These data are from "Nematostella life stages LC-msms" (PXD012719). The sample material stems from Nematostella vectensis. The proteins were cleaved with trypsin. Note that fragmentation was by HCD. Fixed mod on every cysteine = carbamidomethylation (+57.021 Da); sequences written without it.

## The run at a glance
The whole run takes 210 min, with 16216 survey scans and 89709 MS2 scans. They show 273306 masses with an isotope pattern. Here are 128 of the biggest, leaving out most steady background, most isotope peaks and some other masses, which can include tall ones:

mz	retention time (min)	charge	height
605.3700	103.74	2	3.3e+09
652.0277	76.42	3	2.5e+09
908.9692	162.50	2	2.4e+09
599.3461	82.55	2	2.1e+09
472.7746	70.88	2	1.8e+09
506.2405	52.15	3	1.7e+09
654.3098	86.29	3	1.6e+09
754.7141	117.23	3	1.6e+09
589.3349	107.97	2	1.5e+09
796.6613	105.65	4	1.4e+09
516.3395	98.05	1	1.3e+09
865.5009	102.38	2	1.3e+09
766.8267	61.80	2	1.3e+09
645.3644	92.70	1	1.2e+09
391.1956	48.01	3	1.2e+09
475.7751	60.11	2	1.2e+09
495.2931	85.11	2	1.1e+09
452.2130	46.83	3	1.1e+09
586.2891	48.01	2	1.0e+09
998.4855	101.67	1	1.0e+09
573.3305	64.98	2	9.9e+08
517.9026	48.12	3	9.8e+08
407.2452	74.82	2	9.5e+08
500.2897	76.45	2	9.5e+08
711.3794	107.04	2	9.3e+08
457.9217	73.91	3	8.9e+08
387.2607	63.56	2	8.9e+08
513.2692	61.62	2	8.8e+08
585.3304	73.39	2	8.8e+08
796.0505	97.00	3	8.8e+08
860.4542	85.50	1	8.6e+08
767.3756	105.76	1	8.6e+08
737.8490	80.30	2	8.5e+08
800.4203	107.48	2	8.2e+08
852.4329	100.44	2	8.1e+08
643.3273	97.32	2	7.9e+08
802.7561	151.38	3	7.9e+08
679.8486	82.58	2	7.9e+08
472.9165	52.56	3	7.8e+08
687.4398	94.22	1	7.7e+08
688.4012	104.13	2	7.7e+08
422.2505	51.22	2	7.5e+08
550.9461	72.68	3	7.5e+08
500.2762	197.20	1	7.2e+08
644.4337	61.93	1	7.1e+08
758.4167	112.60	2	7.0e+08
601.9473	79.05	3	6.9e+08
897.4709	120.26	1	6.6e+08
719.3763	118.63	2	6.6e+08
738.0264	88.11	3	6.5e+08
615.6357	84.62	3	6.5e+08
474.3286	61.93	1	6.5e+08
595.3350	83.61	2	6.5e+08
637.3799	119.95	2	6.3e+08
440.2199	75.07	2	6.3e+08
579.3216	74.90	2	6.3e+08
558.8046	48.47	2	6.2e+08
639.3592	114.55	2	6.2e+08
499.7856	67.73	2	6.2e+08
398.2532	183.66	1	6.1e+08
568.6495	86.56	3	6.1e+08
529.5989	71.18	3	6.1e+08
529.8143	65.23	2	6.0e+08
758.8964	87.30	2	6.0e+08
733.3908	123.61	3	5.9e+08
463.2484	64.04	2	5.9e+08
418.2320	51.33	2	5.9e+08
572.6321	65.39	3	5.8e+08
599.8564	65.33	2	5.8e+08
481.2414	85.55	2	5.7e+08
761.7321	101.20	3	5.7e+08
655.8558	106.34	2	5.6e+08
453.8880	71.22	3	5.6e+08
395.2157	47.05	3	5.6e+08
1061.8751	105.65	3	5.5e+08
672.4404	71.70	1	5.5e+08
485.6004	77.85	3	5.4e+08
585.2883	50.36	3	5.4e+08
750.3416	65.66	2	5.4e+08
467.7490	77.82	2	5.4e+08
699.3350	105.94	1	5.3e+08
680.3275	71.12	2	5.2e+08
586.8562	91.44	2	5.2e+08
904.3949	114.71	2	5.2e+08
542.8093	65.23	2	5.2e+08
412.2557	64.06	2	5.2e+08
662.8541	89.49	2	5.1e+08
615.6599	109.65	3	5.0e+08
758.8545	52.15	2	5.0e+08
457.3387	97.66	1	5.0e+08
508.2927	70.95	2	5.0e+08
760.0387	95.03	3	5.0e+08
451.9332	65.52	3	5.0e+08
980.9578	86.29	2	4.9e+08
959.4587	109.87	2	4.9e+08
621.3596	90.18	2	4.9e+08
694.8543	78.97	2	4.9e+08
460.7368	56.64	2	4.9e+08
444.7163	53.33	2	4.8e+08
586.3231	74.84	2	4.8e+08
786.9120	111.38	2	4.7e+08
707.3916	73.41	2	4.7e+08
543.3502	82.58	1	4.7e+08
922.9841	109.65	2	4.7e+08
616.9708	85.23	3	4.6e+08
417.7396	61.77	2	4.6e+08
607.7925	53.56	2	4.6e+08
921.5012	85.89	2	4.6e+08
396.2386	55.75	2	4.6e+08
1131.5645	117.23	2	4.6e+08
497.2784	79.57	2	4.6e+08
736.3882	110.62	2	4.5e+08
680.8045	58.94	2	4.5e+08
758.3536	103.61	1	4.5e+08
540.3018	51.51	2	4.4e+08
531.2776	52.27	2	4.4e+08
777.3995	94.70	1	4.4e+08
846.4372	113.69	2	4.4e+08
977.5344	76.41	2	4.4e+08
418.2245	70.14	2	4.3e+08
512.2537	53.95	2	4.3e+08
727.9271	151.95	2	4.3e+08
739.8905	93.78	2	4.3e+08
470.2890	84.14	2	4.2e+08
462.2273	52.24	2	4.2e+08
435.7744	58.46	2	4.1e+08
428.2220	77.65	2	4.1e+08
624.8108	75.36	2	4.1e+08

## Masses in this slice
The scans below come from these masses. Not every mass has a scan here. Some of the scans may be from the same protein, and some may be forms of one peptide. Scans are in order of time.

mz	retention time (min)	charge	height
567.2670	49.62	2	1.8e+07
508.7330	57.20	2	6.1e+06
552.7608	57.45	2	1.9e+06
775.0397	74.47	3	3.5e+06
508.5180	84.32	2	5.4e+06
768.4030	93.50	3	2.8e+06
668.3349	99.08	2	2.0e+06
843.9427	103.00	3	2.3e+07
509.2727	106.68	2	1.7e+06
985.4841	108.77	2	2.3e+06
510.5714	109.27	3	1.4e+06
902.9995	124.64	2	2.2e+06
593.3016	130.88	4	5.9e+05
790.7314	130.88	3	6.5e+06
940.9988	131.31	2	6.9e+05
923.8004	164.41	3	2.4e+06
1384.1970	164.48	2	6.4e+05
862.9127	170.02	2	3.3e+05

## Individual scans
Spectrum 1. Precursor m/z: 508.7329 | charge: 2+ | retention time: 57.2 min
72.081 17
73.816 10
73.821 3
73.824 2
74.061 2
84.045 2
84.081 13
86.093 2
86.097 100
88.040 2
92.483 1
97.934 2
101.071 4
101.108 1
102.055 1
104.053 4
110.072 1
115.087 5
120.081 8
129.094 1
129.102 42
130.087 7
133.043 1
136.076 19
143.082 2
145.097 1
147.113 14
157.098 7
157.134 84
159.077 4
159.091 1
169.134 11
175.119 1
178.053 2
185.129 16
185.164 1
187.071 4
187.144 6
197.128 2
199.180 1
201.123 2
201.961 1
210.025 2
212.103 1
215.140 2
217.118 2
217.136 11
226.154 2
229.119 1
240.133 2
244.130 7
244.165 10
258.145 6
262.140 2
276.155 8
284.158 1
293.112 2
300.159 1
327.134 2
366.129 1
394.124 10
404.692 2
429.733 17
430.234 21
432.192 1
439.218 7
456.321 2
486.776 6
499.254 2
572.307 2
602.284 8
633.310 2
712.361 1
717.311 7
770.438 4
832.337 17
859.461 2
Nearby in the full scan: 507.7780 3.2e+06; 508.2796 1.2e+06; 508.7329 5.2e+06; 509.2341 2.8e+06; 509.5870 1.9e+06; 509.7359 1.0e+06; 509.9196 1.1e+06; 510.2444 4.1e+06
Marked peaks: 84.05 -> immonium E-H2O; 84.08 -> immonium K-NH3; 86.10 -> immonium L/I; 88.04 -> immonium D; 101.11 -> immonium K; 102.06 -> immonium E; 129.10 -> y(1)-H2O; 130.09 -> y(1)-NH3; 136.08 -> immonium Y; 147.11 -> y(1); 157.13 -> a(2); 185.13 -> b(2); 201.12 -> int(LD-CO); 229.12 -> int(LD); 258.15 -> y(2)-H2O; 276.16 -> y(2); 293.11 -> int(YE); 300.16 -> b(3); 327.13 -> int(YY); 394.12 -> int(DDY); 439.22 -> y(3); 602.28 -> y(4); 717.31 -> y(5); 832.34 -> y(6)
Potential peptides:
  ALDDYYEK | 0.99
From: H(+)-transporting two-sector ATPase (NEMVEDRAFT_v1g246966, A7SRN1)

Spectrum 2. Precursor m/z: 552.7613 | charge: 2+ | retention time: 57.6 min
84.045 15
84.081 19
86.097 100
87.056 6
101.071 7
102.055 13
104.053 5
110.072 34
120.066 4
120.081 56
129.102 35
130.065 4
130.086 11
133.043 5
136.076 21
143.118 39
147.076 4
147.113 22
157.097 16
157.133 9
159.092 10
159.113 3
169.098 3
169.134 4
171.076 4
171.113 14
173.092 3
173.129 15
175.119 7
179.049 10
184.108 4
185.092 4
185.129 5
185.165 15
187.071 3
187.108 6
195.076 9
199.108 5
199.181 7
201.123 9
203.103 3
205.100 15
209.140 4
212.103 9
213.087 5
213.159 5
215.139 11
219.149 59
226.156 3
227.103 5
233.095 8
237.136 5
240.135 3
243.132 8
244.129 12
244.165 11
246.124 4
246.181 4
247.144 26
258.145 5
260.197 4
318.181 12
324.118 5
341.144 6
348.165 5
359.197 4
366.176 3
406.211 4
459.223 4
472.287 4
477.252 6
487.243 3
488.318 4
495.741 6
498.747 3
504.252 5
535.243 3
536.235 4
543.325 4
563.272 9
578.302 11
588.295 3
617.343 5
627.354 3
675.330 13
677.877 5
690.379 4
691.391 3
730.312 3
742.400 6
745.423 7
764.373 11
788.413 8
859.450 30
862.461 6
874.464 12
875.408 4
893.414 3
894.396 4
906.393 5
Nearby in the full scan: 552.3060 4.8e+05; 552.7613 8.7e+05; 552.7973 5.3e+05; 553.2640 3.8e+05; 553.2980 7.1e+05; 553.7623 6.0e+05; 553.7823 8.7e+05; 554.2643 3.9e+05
Marked peaks: 84.05 -> immonium E-H2O; 84.08 -> immonium K-NH3; 87.06 -> a(1); 102.06 -> immonium E; 129.10 -> y(1)-H2O; 130.09 -> y(1)-NH3; 133.04 -> immonium C(cam); 147.11 -> y(1); 159.09 -> immonium W; 184.11 -> a(2); 195.08 -> b(2)-NH3; 212.10 -> b(2); 246.18 -> y(2); 324.12 -> b(3)-NH3; 341.14 -> b(3); 406.21 -> y(3); 477.25 -> y(4); 495.74 -> y(8)^2+; 578.30 -> y(5); 764.37 -> y(6); 875.41 -> y(7)-H2O; 893.41 -> y(7)
Potential peptides:
  NPEWTACVK | 0.90
From: VWFD domain-containing protein (NEMVEDRAFT_v1g202972, A7RW05)

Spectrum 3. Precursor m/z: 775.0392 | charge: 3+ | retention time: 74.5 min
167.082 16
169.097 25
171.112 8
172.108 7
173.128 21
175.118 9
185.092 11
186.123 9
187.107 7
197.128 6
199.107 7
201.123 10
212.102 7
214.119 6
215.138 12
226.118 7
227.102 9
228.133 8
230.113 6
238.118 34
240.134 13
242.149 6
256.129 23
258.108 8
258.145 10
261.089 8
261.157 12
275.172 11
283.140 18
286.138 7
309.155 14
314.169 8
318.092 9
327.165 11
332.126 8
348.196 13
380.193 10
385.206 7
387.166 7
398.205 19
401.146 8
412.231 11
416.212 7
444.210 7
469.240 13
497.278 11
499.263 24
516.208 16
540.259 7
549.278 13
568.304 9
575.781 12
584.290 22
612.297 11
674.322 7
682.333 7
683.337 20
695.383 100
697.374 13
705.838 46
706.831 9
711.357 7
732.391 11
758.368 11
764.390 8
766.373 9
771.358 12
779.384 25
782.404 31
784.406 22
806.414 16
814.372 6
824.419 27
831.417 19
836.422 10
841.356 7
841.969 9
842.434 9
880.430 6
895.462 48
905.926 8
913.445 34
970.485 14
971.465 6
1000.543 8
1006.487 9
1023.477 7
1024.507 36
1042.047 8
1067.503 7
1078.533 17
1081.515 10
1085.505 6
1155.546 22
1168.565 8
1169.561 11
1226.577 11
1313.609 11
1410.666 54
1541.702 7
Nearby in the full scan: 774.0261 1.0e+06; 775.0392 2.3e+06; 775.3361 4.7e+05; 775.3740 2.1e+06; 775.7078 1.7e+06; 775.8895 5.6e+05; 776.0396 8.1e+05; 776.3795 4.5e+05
Marked peaks: 167.08 -> int(PS-H2O); 169.10 -> b(2); 171.11 -> int(AV); 185.09 -> int(PS); 187.11 -> int(VS); 197.13 -> int(PV); 199.11 -> int(EP-CO); 212.10 -> int(ASA-H2O); 227.10 -> int(EP); 230.11 -> int(ASA); 238.12 -> int(PAS-H2O); 240.13 -> b(3); 242.15 -> int(AAV); 256.13 -> int(PAS); 258.15 -> y(2)-NH3; 261.09 -> int(ME); 275.17 -> y(2); 286.14 -> int(AVD); 309.16 -> b(4)-H2O; 314.17 -> int(VDV); 327.17 -> b(4); 332.13 -> int(AME); 348.20 -> y(6)^2+; 380.19 -> b(5)-H2O; 385.21 -> int(AVDV); 398.21 -> b(5); 412.23 -> y(3); 469.24 -> b(6); 499.26 -> y(4); 516.21 -> int(PSAME); 549.28 -> int(PVSHQ); 568.30 -> b(7); 683.34 -> b(8); 695.38 -> y(6); 705.84 -> y(13)^2+; 764.39 -> b(9)-H2O; 771.36 -> y(14)^2+; 782.40 -> b(9); 806.41 -> y(7)-H2O; 824.42 -> y(7); 895.46 -> y(8); 913.45 -> b(10); 1006.49 -> y(9)-H2O; 1024.51 -> y(9); 1155.55 -> y(10); 1168.57 -> b(13); 1169.56 -> b(13) isotope; 1226.58 -> y(11); 1313.61 -> y(12); 1410.67 -> y(13); 1541.70 -> y(14)
Potential peptides:
  APASAAVDVMPSAMEAEPVSHQK | 0.98
From: EF-hand domain-containing protein (NEMVEDRAFT_v1g160849, A7RN85)

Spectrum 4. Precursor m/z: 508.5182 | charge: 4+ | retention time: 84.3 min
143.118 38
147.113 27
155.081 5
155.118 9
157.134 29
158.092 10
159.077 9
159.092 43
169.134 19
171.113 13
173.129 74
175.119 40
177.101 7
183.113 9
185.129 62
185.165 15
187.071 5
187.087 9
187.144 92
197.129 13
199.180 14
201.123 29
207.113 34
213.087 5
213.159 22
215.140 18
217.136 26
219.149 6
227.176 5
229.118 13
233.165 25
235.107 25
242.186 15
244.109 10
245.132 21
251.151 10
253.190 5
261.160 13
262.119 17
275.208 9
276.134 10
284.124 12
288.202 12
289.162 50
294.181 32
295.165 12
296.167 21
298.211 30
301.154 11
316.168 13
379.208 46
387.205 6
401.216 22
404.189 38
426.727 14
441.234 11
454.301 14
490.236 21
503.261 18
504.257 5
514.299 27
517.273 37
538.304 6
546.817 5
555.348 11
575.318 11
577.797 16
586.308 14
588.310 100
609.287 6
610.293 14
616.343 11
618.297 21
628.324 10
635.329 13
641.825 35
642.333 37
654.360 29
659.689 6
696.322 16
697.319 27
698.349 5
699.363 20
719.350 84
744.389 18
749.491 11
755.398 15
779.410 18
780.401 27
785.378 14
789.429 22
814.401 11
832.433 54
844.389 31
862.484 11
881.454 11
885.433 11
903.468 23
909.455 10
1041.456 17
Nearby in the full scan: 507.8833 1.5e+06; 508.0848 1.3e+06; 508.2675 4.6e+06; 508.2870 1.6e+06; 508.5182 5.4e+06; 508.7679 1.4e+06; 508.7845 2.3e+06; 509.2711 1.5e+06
Marked peaks: 158.09 -> y(1)-NH3; 175.12 -> y(1); 242.19 -> b(2); 379.21 -> y(3); 490.24 -> y(4)-NH3; 503.26 -> y(8)^2+; 575.32 -> b(5); 577.80 -> b(10)^2+; 618.30 -> y(5)-NH3; 628.32 -> y(10)^2+; 635.33 -> y(5); 641.83 -> b(11)^2+; 642.33 -> b(11)^2+ isotope
Potential peptides:
  IKADFAELHEQLQQGFR picked at isotope +1 | 0.90
From: H(+)-transporting two-sector ATPase (NEMVEDRAFT_v1g246966, A7SRN1)

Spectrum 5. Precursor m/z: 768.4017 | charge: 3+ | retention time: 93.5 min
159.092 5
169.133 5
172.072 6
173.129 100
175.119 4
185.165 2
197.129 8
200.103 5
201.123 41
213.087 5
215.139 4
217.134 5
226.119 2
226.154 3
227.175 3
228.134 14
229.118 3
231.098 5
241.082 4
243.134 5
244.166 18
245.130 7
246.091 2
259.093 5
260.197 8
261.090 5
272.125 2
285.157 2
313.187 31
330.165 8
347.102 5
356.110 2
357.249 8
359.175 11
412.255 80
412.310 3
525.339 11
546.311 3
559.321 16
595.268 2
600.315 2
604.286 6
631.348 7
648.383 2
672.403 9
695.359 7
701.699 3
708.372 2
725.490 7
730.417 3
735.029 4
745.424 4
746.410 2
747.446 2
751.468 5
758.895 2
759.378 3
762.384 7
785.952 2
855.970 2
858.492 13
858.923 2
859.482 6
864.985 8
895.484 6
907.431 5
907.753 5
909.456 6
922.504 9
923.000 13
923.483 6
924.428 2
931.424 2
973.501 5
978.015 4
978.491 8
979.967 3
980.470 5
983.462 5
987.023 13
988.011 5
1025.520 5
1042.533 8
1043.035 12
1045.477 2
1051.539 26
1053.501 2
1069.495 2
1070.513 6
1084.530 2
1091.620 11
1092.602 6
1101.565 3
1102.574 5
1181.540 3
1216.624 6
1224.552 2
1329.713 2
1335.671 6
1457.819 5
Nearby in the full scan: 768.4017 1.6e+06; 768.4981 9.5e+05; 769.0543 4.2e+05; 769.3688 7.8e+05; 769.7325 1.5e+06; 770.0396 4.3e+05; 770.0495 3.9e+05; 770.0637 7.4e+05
Marked peaks: 159.09 -> immonium W; 172.07 -> int(GN); 173.13 -> a(2); 197.13 -> int(TI-H2O); 201.12 -> b(2); 215.14 -> int(TI); 229.12 -> int(LD); 231.10 -> int(EE-CO); 241.08 -> int(EE-H2O); 243.13 -> int(LE); 259.09 -> int(EE); 260.20 -> y(2); 285.16 -> int(LGN); 330.17 -> b(3); 559.32 -> y(5); 600.32 -> y(10)-NH3^2+; 672.40 -> y(6); 762.38 -> p-NH3^3+; 785.95 -> y(13)^2+; 855.97 -> y(15)-H2O^2+; 858.49 -> y(7); 864.99 -> y(15)^2+; 922.50 -> y(16)^2+; 923.00 -> y(16)^2+ isotope; 973.50 -> b(9); 978.02 -> y(17)-H2O^2+; 978.49 -> y(17)-NH3^2+; 987.02 -> y(17)^2+; 1042.53 -> y(18)-H2O^2+; 1043.04 -> y(18)-NH3^2+; 1051.54 -> y(18)^2+; 1216.62 -> y(10); 1329.71 -> b(12); 1457.82 -> y(12)
Potential peptides:
  SLEEDGTIKLDKDWLGNQLK picked at isotope +1 | 0.99
From: VWFD domain-containing protein (NEMVEDRAFT_v1g202972, A7RW05)

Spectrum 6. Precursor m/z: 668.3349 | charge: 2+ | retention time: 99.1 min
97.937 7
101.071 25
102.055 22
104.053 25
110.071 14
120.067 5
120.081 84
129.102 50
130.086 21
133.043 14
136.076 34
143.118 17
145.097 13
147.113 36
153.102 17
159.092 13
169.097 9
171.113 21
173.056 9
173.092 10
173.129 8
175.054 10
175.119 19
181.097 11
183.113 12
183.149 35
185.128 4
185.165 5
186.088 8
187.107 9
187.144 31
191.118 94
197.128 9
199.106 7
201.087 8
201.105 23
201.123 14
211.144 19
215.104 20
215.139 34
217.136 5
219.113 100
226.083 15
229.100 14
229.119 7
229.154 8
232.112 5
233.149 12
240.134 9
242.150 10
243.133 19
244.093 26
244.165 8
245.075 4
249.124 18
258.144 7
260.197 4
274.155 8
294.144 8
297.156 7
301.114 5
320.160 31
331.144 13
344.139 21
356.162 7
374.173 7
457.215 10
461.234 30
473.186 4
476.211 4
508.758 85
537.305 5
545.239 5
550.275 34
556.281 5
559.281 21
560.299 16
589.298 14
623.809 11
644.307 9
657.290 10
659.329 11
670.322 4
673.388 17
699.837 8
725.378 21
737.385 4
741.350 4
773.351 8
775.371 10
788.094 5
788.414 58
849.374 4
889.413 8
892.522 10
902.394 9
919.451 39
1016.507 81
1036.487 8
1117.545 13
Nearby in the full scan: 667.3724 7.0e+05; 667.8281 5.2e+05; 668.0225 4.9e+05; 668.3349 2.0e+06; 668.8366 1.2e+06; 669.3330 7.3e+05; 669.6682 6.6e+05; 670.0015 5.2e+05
Marked peaks: 102.06 -> immonium E; 104.05 -> immonium M; 120.08 -> immonium F; 129.10 -> y(1)-H2O; 130.09 -> y(1)-NH3; 147.11 -> y(1); 171.11 -> int(TP-CO); 173.09 -> int(AE-CO); 181.10 -> int(TP-H2O); 186.09 -> int(NA); 191.12 -> a(2); 199.11 -> int(TP); 201.09 -> int(AE); 201.11 -> int(PM-CO); 201.12 -> int(DL-CO); 219.11 -> b(2); 229.10 -> int(PM); 229.12 -> int(DL); 249.12 -> int(FT); 258.14 -> y(2)-H2O; 320.16 -> b(3); 461.23 -> y(4); 508.76 -> y(9)^2+; 550.28 -> y(10)-H2O^2+; 556.28 -> int(PMDLV); 559.28 -> y(10)^2+; 560.30 -> y(5); 623.81 -> y(11)-H2O^2+; 659.33 -> p-H2O^2+; 670.32 -> int(PMDLVN); 673.39 -> y(6); 788.41 -> y(7); 919.45 -> y(8); 1016.51 -> y(9); 1117.55 -> y(10)
Potential peptides:
  AFTPMDLVNAEK | 0.99
From: Cytidine deaminase (NEMVEDRAFT_v1g211508, A7SFK0)

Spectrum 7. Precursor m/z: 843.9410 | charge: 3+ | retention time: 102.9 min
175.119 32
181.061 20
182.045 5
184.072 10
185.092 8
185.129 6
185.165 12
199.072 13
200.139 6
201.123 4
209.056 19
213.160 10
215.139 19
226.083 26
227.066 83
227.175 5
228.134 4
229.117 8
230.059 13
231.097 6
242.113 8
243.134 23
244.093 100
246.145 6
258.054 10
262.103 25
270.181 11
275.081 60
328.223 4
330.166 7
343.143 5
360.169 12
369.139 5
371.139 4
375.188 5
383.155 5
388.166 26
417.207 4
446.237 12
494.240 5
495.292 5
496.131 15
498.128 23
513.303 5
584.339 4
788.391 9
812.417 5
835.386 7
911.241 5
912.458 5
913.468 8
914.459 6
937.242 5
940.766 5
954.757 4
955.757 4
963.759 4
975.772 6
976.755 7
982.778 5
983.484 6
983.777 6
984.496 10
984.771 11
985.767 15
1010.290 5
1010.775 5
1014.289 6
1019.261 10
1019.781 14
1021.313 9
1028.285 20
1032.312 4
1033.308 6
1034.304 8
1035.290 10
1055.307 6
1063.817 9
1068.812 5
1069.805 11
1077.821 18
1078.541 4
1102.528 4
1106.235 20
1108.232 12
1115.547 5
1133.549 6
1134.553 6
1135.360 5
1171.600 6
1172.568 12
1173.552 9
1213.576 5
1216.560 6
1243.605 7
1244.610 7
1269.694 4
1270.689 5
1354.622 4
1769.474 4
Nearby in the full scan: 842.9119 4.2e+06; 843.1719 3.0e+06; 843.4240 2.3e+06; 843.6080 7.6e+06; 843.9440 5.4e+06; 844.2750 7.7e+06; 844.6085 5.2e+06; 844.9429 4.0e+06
Marked peaks: none
Potential peptides: none found

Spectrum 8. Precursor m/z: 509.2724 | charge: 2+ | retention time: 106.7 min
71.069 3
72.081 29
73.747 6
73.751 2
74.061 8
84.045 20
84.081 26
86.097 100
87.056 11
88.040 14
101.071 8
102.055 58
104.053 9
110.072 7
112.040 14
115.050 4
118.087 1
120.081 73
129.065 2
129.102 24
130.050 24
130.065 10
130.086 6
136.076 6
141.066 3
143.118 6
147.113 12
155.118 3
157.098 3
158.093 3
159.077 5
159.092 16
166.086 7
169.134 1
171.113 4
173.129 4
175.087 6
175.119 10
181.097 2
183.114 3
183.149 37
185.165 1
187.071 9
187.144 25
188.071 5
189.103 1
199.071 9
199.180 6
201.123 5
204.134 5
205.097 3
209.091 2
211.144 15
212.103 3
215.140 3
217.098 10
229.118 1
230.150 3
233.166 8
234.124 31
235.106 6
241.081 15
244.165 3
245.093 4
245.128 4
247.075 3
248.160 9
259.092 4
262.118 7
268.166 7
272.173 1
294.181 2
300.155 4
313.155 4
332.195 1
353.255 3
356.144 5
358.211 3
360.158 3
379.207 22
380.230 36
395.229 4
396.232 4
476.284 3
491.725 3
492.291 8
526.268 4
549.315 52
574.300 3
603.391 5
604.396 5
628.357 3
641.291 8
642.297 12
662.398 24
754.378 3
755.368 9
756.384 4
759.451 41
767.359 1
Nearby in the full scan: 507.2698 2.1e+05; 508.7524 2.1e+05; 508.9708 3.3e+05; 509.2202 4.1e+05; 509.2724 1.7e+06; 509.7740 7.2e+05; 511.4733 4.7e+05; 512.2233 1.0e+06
Marked peaks: 84.05 -> immonium E-H2O; 86.10 -> immonium L/I; 102.06 -> a(1); 120.08 -> immonium F; 130.05 -> b(1); 143.12 -> int(LG-CO); 158.09 -> y(1)-NH3; 171.11 -> int(LG); 175.12 -> y(1); 183.15 -> int(PL-CO); 205.10 -> int(GF); 211.14 -> int(PL); 241.08 -> b(2)-H2O; 259.09 -> b(2); 268.17 -> int(PLG); 356.14 -> b(3); 379.21 -> y(3); 380.23 -> y(7)^2+; 492.29 -> y(4); 549.32 -> y(5); 662.40 -> y(6); 759.45 -> y(7)
Potential peptides:
  (+42.01)-SEPLGLGFR | 0.99
From: Rhodanese domain-containing protein (NEMVEDRAFT_v1g244977, A7SFT7)

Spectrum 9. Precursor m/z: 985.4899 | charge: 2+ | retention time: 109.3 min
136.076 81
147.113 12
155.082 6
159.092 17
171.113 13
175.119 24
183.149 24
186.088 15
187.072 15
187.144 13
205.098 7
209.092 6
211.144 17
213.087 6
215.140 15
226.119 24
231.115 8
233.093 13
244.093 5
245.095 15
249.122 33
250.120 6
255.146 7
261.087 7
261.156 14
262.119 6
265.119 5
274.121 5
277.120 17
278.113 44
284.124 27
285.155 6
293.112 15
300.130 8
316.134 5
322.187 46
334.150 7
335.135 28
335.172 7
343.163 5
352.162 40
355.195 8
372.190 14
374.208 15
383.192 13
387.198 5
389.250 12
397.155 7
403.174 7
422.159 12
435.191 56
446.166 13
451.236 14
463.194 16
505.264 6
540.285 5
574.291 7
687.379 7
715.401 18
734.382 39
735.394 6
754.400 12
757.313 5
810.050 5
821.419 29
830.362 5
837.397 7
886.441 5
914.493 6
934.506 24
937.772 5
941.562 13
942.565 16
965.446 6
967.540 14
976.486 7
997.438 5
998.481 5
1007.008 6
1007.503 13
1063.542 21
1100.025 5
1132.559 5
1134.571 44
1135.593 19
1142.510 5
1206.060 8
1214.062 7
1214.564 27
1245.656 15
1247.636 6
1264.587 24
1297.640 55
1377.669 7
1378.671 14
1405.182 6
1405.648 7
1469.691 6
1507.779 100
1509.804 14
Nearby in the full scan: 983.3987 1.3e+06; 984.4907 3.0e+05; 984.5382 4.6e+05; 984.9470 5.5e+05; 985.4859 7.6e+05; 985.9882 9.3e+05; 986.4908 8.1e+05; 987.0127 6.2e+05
Marked peaks: 136.08 -> immonium Y; 175.12 -> y(1); 250.12 -> a(2); 261.09 -> b(2)-NH3; 278.11 -> b(2); 300.13 -> int(NGQ); 322.19 -> y(2); 335.14 -> b(3); 374.21 -> int(PIY); 446.17 -> b(4)-NH3; 463.19 -> b(4); 574.29 -> int(PIYAE); 734.38 -> y(6); 754.40 -> y(13)^2+; 821.42 -> y(7); 934.51 -> y(8); 976.49 -> p-H2O^2+; 1063.54 -> y(9); 1134.57 -> y(10); 1297.64 -> y(11); 1507.78 -> y(13)
Potential peptides:
  YNGQPIYAELSPVTDFR | 0.99
From: Uncharacterized protein (NEMVEDRAFT_v1g113937, A7SD33)

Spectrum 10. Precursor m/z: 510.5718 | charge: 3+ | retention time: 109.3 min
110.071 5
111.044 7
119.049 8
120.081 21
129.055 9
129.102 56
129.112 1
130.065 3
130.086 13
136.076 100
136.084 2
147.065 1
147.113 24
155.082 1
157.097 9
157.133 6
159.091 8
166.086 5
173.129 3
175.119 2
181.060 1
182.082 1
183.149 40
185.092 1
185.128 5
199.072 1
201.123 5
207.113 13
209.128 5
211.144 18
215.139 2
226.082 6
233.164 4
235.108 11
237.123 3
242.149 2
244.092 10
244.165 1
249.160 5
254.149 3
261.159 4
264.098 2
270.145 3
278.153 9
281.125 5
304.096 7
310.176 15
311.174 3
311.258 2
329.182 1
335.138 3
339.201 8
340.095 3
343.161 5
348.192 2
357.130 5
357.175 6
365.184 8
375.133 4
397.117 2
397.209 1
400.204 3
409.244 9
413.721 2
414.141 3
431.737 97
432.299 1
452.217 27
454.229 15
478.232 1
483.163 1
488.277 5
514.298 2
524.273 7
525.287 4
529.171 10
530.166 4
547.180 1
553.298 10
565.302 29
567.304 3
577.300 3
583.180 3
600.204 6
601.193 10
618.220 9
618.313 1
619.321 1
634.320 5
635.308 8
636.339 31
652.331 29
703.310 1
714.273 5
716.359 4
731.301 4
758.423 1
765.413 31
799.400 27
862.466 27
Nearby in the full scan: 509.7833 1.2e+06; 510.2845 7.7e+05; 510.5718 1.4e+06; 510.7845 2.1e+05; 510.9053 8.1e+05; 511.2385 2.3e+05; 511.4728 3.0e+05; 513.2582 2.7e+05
Marked peaks: 129.10 -> y(1)-H2O; 130.09 -> y(1)-NH3; 136.08 -> immonium Y; 147.11 -> y(1); 226.08 -> b(2)-H2O; 244.09 -> b(2); 278.15 -> y(2); 304.10 -> int(MGD); 348.19 -> int(AIY); 357.18 -> int(GDAI); 365.18 -> y(3); 375.13 -> b(3); 400.20 -> y(7)^2+; 414.14 -> b(4)-H2O; 452.22 -> y(4); 529.17 -> b(5)-H2O; 547.18 -> b(5); 565.30 -> y(5); 600.20 -> b(6)-H2O; 601.19 -> b(6)-NH3; 618.22 -> b(6); 636.34 -> y(6); 703.31 -> a(7); 714.27 -> b(7)-NH3; 731.30 -> b(7); 799.40 -> y(7)
Potential peptides:
  ENMGDAIYALSSMK | 0.99
From: H(+)-transporting two-sector ATPase (NEMVEDRAFT_v1g246966, A7SRN1)

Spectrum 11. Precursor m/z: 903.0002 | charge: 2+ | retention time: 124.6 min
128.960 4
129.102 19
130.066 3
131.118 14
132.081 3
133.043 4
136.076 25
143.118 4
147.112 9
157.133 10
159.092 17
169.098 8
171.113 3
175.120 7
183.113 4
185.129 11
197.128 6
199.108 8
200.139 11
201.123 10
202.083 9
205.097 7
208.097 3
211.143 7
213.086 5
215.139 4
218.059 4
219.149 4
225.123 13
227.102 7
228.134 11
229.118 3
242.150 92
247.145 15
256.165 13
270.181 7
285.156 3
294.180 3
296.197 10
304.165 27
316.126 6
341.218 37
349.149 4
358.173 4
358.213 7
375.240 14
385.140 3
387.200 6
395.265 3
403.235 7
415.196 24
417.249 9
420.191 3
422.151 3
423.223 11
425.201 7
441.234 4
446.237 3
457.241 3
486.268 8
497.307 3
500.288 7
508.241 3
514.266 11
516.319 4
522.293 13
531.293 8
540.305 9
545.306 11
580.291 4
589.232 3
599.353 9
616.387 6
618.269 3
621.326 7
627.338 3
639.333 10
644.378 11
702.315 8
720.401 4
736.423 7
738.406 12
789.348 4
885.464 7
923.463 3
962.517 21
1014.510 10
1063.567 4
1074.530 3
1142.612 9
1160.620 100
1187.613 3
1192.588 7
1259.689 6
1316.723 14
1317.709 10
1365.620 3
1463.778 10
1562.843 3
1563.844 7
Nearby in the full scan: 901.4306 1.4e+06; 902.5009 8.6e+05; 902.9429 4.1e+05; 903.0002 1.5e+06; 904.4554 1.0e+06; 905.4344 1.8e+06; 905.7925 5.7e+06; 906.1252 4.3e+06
Marked peaks: 129.10 -> y(1)-H2O; 147.11 -> y(1); 225.12 -> b(2)-NH3; 242.15 -> b(2); 304.17 -> int(VFG); 341.22 -> b(3); 403.24 -> int(VFGV); 423.22 -> y(3); 425.20 -> int(PTPE); 441.23 -> int(PETL); 522.29 -> y(4); 540.31 -> int(PETLV); 545.31 -> b(5); 639.33 -> int(PTPETL); 644.38 -> b(6); 736.42 -> y(6); 962.52 -> y(8); 1063.57 -> y(9); 1142.61 -> y(10)-H2O; 1160.62 -> y(10); 1259.69 -> y(11); 1316.72 -> y(12); 1463.78 -> y(13); 1562.84 -> y(14); 1563.84 -> y(14) isotope
Potential peptides:
  LQVFGVPTPETLVFEK picked at isotope +1 | 0.99
From: VWFD domain-containing protein (NEMVEDRAFT_v1g202972, A7RW05)

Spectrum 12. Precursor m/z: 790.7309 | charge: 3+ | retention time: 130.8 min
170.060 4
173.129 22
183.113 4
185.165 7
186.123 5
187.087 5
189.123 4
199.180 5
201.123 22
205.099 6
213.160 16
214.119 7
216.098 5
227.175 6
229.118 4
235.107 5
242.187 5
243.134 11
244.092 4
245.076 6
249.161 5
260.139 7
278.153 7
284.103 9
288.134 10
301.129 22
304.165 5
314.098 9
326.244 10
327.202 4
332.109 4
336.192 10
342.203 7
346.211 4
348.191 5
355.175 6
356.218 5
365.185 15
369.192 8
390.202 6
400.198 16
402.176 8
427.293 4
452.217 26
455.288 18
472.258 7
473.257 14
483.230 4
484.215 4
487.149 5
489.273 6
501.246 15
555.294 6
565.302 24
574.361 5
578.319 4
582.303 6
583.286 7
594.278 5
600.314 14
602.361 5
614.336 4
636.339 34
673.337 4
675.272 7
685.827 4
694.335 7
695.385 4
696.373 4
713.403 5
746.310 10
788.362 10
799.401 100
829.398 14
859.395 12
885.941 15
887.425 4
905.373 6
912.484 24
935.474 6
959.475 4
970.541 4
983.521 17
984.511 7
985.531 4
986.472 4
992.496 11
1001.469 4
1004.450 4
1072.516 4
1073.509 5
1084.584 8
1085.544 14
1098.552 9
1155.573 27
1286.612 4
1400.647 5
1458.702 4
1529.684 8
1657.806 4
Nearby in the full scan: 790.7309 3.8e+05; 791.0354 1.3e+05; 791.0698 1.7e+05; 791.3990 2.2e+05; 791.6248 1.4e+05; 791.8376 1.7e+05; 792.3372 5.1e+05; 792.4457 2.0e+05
Relative to scan 10, this peptide measures about 840.48 Da heavier. The peaks in common include scan 10's y(2), y(3), y(4), y(5), y(6) and y(7). Moved by the same mass: scan 10's b(2) to 1084.58 (b(9) here), b(6) to 1458.70 (b(13) here).
Marked peaks: 173.13 -> a(2); 183.11 -> b(2)-H2O; 185.17 -> int(VI-CO); 186.12 -> int(NV-CO); 201.12 -> b(2); 213.16 -> int(VI); 214.12 -> int(NV); 216.10 -> int(EN-CO); 235.11 -> int(YA); 242.19 -> int(IK); 244.09 -> int(EN); 260.14 -> int(TW-CO); 278.15 -> y(2); 288.13 -> int(TW); 301.13 -> int(WN); 327.20 -> int(NVI); 348.19 -> int(AIY); 365.19 -> y(3); 369.19 -> b(3)-H2O; 400.20 -> int(WNV); 402.18 -> int(TWN); 452.22 -> y(4); 483.23 -> b(4)-H2O; 484.22 -> b(4)-NH3; 501.25 -> b(4); 565.30 -> y(5); 582.30 -> b(5)-H2O; 583.29 -> b(5)-NH3; 600.31 -> b(5); 636.34 -> y(6); 685.83 -> b(12)-NH3^2+; 694.34 -> b(12)^2+; 695.39 -> b(6)-H2O; 696.37 -> b(6)-NH3; 713.40 -> b(6); 799.40 -> y(7); 829.40 -> y(15)^2+; 885.94 -> y(16)^2+; 912.48 -> y(8); 935.47 -> y(17)^2+; 970.54 -> b(8); 983.52 -> y(9); 992.50 -> y(18)^2+; 1084.58 -> b(9); 1085.54 -> y(19)^2+; 1098.55 -> y(10); 1155.57 -> y(11); 1286.61 -> y(12); 1400.65 -> y(13); 1458.70 -> b(13); 1529.68 -> y(14); 1657.81 -> y(15)
Potential peptides:
  VTWNVIKENMGDAIYALSSMK | 0.99
From: H(+)-transporting two-sector ATPase (NEMVEDRAFT_v1g246966, A7SRN1)

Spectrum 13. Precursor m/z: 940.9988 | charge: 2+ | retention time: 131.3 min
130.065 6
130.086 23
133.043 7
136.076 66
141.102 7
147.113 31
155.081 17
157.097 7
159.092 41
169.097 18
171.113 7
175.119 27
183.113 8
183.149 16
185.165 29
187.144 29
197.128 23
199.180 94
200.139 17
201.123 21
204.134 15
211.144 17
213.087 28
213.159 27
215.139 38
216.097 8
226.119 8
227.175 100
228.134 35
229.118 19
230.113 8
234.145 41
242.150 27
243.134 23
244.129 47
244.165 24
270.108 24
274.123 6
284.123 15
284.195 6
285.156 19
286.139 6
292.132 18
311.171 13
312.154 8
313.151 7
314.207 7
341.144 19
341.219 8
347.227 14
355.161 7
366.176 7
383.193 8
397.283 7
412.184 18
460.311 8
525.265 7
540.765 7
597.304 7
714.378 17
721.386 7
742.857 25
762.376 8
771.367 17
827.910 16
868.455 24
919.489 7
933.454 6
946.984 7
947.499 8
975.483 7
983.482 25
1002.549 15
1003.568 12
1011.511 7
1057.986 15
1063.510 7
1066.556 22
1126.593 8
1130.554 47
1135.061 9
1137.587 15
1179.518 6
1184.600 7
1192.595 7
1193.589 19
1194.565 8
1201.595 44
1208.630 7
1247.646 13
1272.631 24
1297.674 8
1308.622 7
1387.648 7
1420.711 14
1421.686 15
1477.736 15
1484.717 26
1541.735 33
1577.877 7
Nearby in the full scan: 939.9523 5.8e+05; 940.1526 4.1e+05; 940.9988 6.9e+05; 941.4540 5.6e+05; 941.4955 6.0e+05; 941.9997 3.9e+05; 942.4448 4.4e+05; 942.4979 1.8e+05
Marked peaks: 130.09 -> y(1)-NH3; 147.11 -> y(1); 199.18 -> a(2); 227.18 -> b(2); 234.15 -> y(2); 270.11 -> int(GPD); 284.12 -> int(PDA); 284.20 -> int(IIG); 314.21 -> int(LIS); 341.14 -> int(GPDA); 347.23 -> y(3); 355.16 -> int(PDAA); 383.19 -> int(IGPD); 397.28 -> b(4); 460.31 -> y(4); 721.39 -> y(6); 742.86 -> y(13)^2+; 762.38 -> y(14)-H2O^2+; 771.37 -> y(14)^2+; 827.91 -> y(15)^2+; 868.46 -> y(7); 919.49 -> y(8)-CH4SO; 983.48 -> y(8); 1066.56 -> y(9)-CH4SO; 1130.55 -> y(9); 1137.59 -> y(10)-CH4SO; 1201.60 -> y(10); 1208.63 -> y(11)-CH4SO; 1272.63 -> y(11); 1387.65 -> y(12); 1420.71 -> y(13)-CH4SO; 1421.69 -> b(13); 1477.74 -> y(14)-CH4SO; 1484.72 -> y(13); 1541.74 -> y(14)
Potential peptides:
  IIIGPDAAFDFNM(+15.99)LISK | 0.99
From: Uncharacterized protein (NEMVEDRAFT_v1g197982, A7RJD8)

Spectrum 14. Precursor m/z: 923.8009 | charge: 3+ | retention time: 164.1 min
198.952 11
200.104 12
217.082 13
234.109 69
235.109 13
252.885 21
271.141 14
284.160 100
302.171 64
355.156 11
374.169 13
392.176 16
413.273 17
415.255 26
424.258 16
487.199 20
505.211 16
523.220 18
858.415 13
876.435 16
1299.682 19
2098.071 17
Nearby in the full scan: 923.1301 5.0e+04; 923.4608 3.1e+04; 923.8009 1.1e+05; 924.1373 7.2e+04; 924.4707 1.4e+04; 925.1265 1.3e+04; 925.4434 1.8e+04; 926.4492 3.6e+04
Marked peaks: 200.10 -> int(AQ); 217.08 -> y(2)-NH3; 234.11 -> y(2); 235.11 -> int(FS); 284.16 -> b(3)-H2O; 302.17 -> b(3); 374.17 -> y(4)-H2O; 392.18 -> y(4); 415.26 -> b(4); 424.26 -> int(PVNL); 505.21 -> y(5)-H2O; 523.22 -> y(5); 858.42 -> b(9)-H2O; 876.44 -> b(9); 1299.68 -> b(13)
Potential peptides:
  STLITDGSTPVNLFSTAQGLIGAMGTSQ picked at isotope +2 | 0.90
From: Major vault protein (NEMVEDRAFT_v1g190506, A7SJL4)

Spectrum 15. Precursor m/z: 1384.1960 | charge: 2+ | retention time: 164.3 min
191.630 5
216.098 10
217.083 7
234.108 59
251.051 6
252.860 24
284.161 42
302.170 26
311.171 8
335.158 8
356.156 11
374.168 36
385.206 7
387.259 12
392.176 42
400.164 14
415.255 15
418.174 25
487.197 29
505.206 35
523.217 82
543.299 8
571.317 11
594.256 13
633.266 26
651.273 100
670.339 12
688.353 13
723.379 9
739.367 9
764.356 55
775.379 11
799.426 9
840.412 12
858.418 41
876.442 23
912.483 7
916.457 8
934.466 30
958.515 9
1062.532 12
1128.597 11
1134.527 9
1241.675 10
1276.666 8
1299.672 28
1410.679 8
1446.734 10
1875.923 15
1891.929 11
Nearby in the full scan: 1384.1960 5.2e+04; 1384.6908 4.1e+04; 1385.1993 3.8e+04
Marked peaks: 216.10 -> y(2)-H2O; 217.08 -> y(2)-NH3; 234.11 -> y(2); 284.16 -> b(3)-H2O; 302.17 -> b(3); 311.17 -> int(PVN); 335.16 -> y(3); 374.17 -> y(4)-H2O; 385.21 -> int(STPV); 387.26 -> a(4); 392.18 -> y(4); 415.26 -> b(4); 505.21 -> y(5)-H2O; 523.22 -> y(5); 594.26 -> y(6); 633.27 -> y(7)-H2O; 651.27 -> y(7); 670.34 -> b(7)-H2O; 688.35 -> b(7); 764.36 -> y(8); 775.38 -> b(8); 858.42 -> b(9)-H2O; 876.44 -> b(9); 916.46 -> y(10)-H2O; 934.47 -> y(10); 1062.53 -> y(11); 1299.67 -> b(13); 1446.73 -> b(14); 1891.93 -> y(19)
Potential peptides:
  STLITDGSTPVNLFSTAQGLIGAMGTSQ | 0.99
From: Major vault protein (NEMVEDRAFT_v1g190506, A7SJL4)

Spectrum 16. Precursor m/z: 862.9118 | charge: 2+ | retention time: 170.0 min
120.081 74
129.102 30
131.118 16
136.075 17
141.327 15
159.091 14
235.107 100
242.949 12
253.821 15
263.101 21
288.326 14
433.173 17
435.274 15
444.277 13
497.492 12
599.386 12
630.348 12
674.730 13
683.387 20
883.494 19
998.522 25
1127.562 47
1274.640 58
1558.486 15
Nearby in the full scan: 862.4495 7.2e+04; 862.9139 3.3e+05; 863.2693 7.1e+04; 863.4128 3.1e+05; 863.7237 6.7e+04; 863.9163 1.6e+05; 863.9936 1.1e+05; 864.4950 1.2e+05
Marked peaks: 120.08 -> immonium F; 235.11 -> a(2); 263.10 -> b(2); 433.17 -> b(4)-H2O; 435.27 -> y(3); 683.39 -> y(5); 883.49 -> y(7); 998.52 -> y(8); 1127.56 -> y(9); 1274.64 -> y(10)
Potential peptides:
  DFSTFEDSIFTLFR | 0.99
From: EF-hand domain-containing protein (NEMVEDRAFT_v1g160849, A7RN85)

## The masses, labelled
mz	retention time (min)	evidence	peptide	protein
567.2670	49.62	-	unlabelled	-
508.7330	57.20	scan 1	ALDDYYEK	H(+)-transporting two-sector ATPase (A7SRN1)
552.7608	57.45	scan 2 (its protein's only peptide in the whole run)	NPEWTACVK	VWFD domain-containing protein (A7RW05) (rests on one peptide)
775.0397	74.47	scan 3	APASAAVDVMPSAMEAEPVSHQK	EF-hand domain-containing protein (A7RN85)
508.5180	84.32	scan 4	IKADFAELHEQLQQGFR picked at isotope +1	H(+)-transporting two-sector ATPase (A7SRN1)
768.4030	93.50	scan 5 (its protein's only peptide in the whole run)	SLEEDGTIKLDKDWLGNQLK picked at isotope +1	VWFD domain-containing protein (A7RW05) (rests on one peptide)
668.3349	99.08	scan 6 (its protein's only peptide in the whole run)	AFTPMDLVNAEK	Cytidine deaminase (A7SFK0) (rests on one peptide)
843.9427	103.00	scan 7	unlabelled	-
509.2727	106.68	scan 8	(+42.01)-SEPLGLGFR	Rhodanese domain-containing protein (A7SFT7)
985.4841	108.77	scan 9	YNGQPIYAELSPVTDFR	Uncharacterized protein (A7SD33)
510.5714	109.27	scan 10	ENMGDAIYALSSMK	H(+)-transporting two-sector ATPase (A7SRN1)
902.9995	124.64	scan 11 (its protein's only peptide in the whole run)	LQVFGVPTPETLVFEK picked at isotope +1	VWFD domain-containing protein (A7RW05) (rests on one peptide)
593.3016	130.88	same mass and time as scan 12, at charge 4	VTWNVIKENMGDAIYALSSMK	H(+)-transporting two-sector ATPase (A7SRN1)
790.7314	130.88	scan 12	VTWNVIKENMGDAIYALSSMK	H(+)-transporting two-sector ATPase (A7SRN1)
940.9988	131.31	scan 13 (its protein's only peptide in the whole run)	IIIGPDAAFDFNM(+15.99)LISK	Uncharacterized protein (A7RJD8) (rests on one peptide)
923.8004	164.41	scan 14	STLITDGSTPVNLFSTAQGLIGAMGTSQ picked at isotope +2	Major vault protein (A7SJL4)
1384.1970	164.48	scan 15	STLITDGSTPVNLFSTAQGLIGAMGTSQ	Major vault protein (A7SJL4)
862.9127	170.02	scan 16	DFSTFEDSIFTLFR	EF-hand domain-containing protein (A7RN85)

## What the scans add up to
- Scans 1, 4, 10 and 12: 4 peptides of H(+)-transporting two-sector ATPase (NEMVEDRAFT_v1g246966, A7SRN1). These scans cover residues 458-465, 563-583 and 595-611 of its 615 residues.
- Scans 2, 5 and 11: 3 peptides of VWFD domain-containing protein (NEMVEDRAFT_v1g202972, A7RW05). These scans cover residues 24-43, 434-442 and 668-683 of its 994 residues.
- Scans 3 and 16: 2 peptides of EF-hand domain-containing protein (NEMVEDRAFT_v1g160849, A7RN85). These scans cover residues 44-66 and 522-535 of its 903 residues.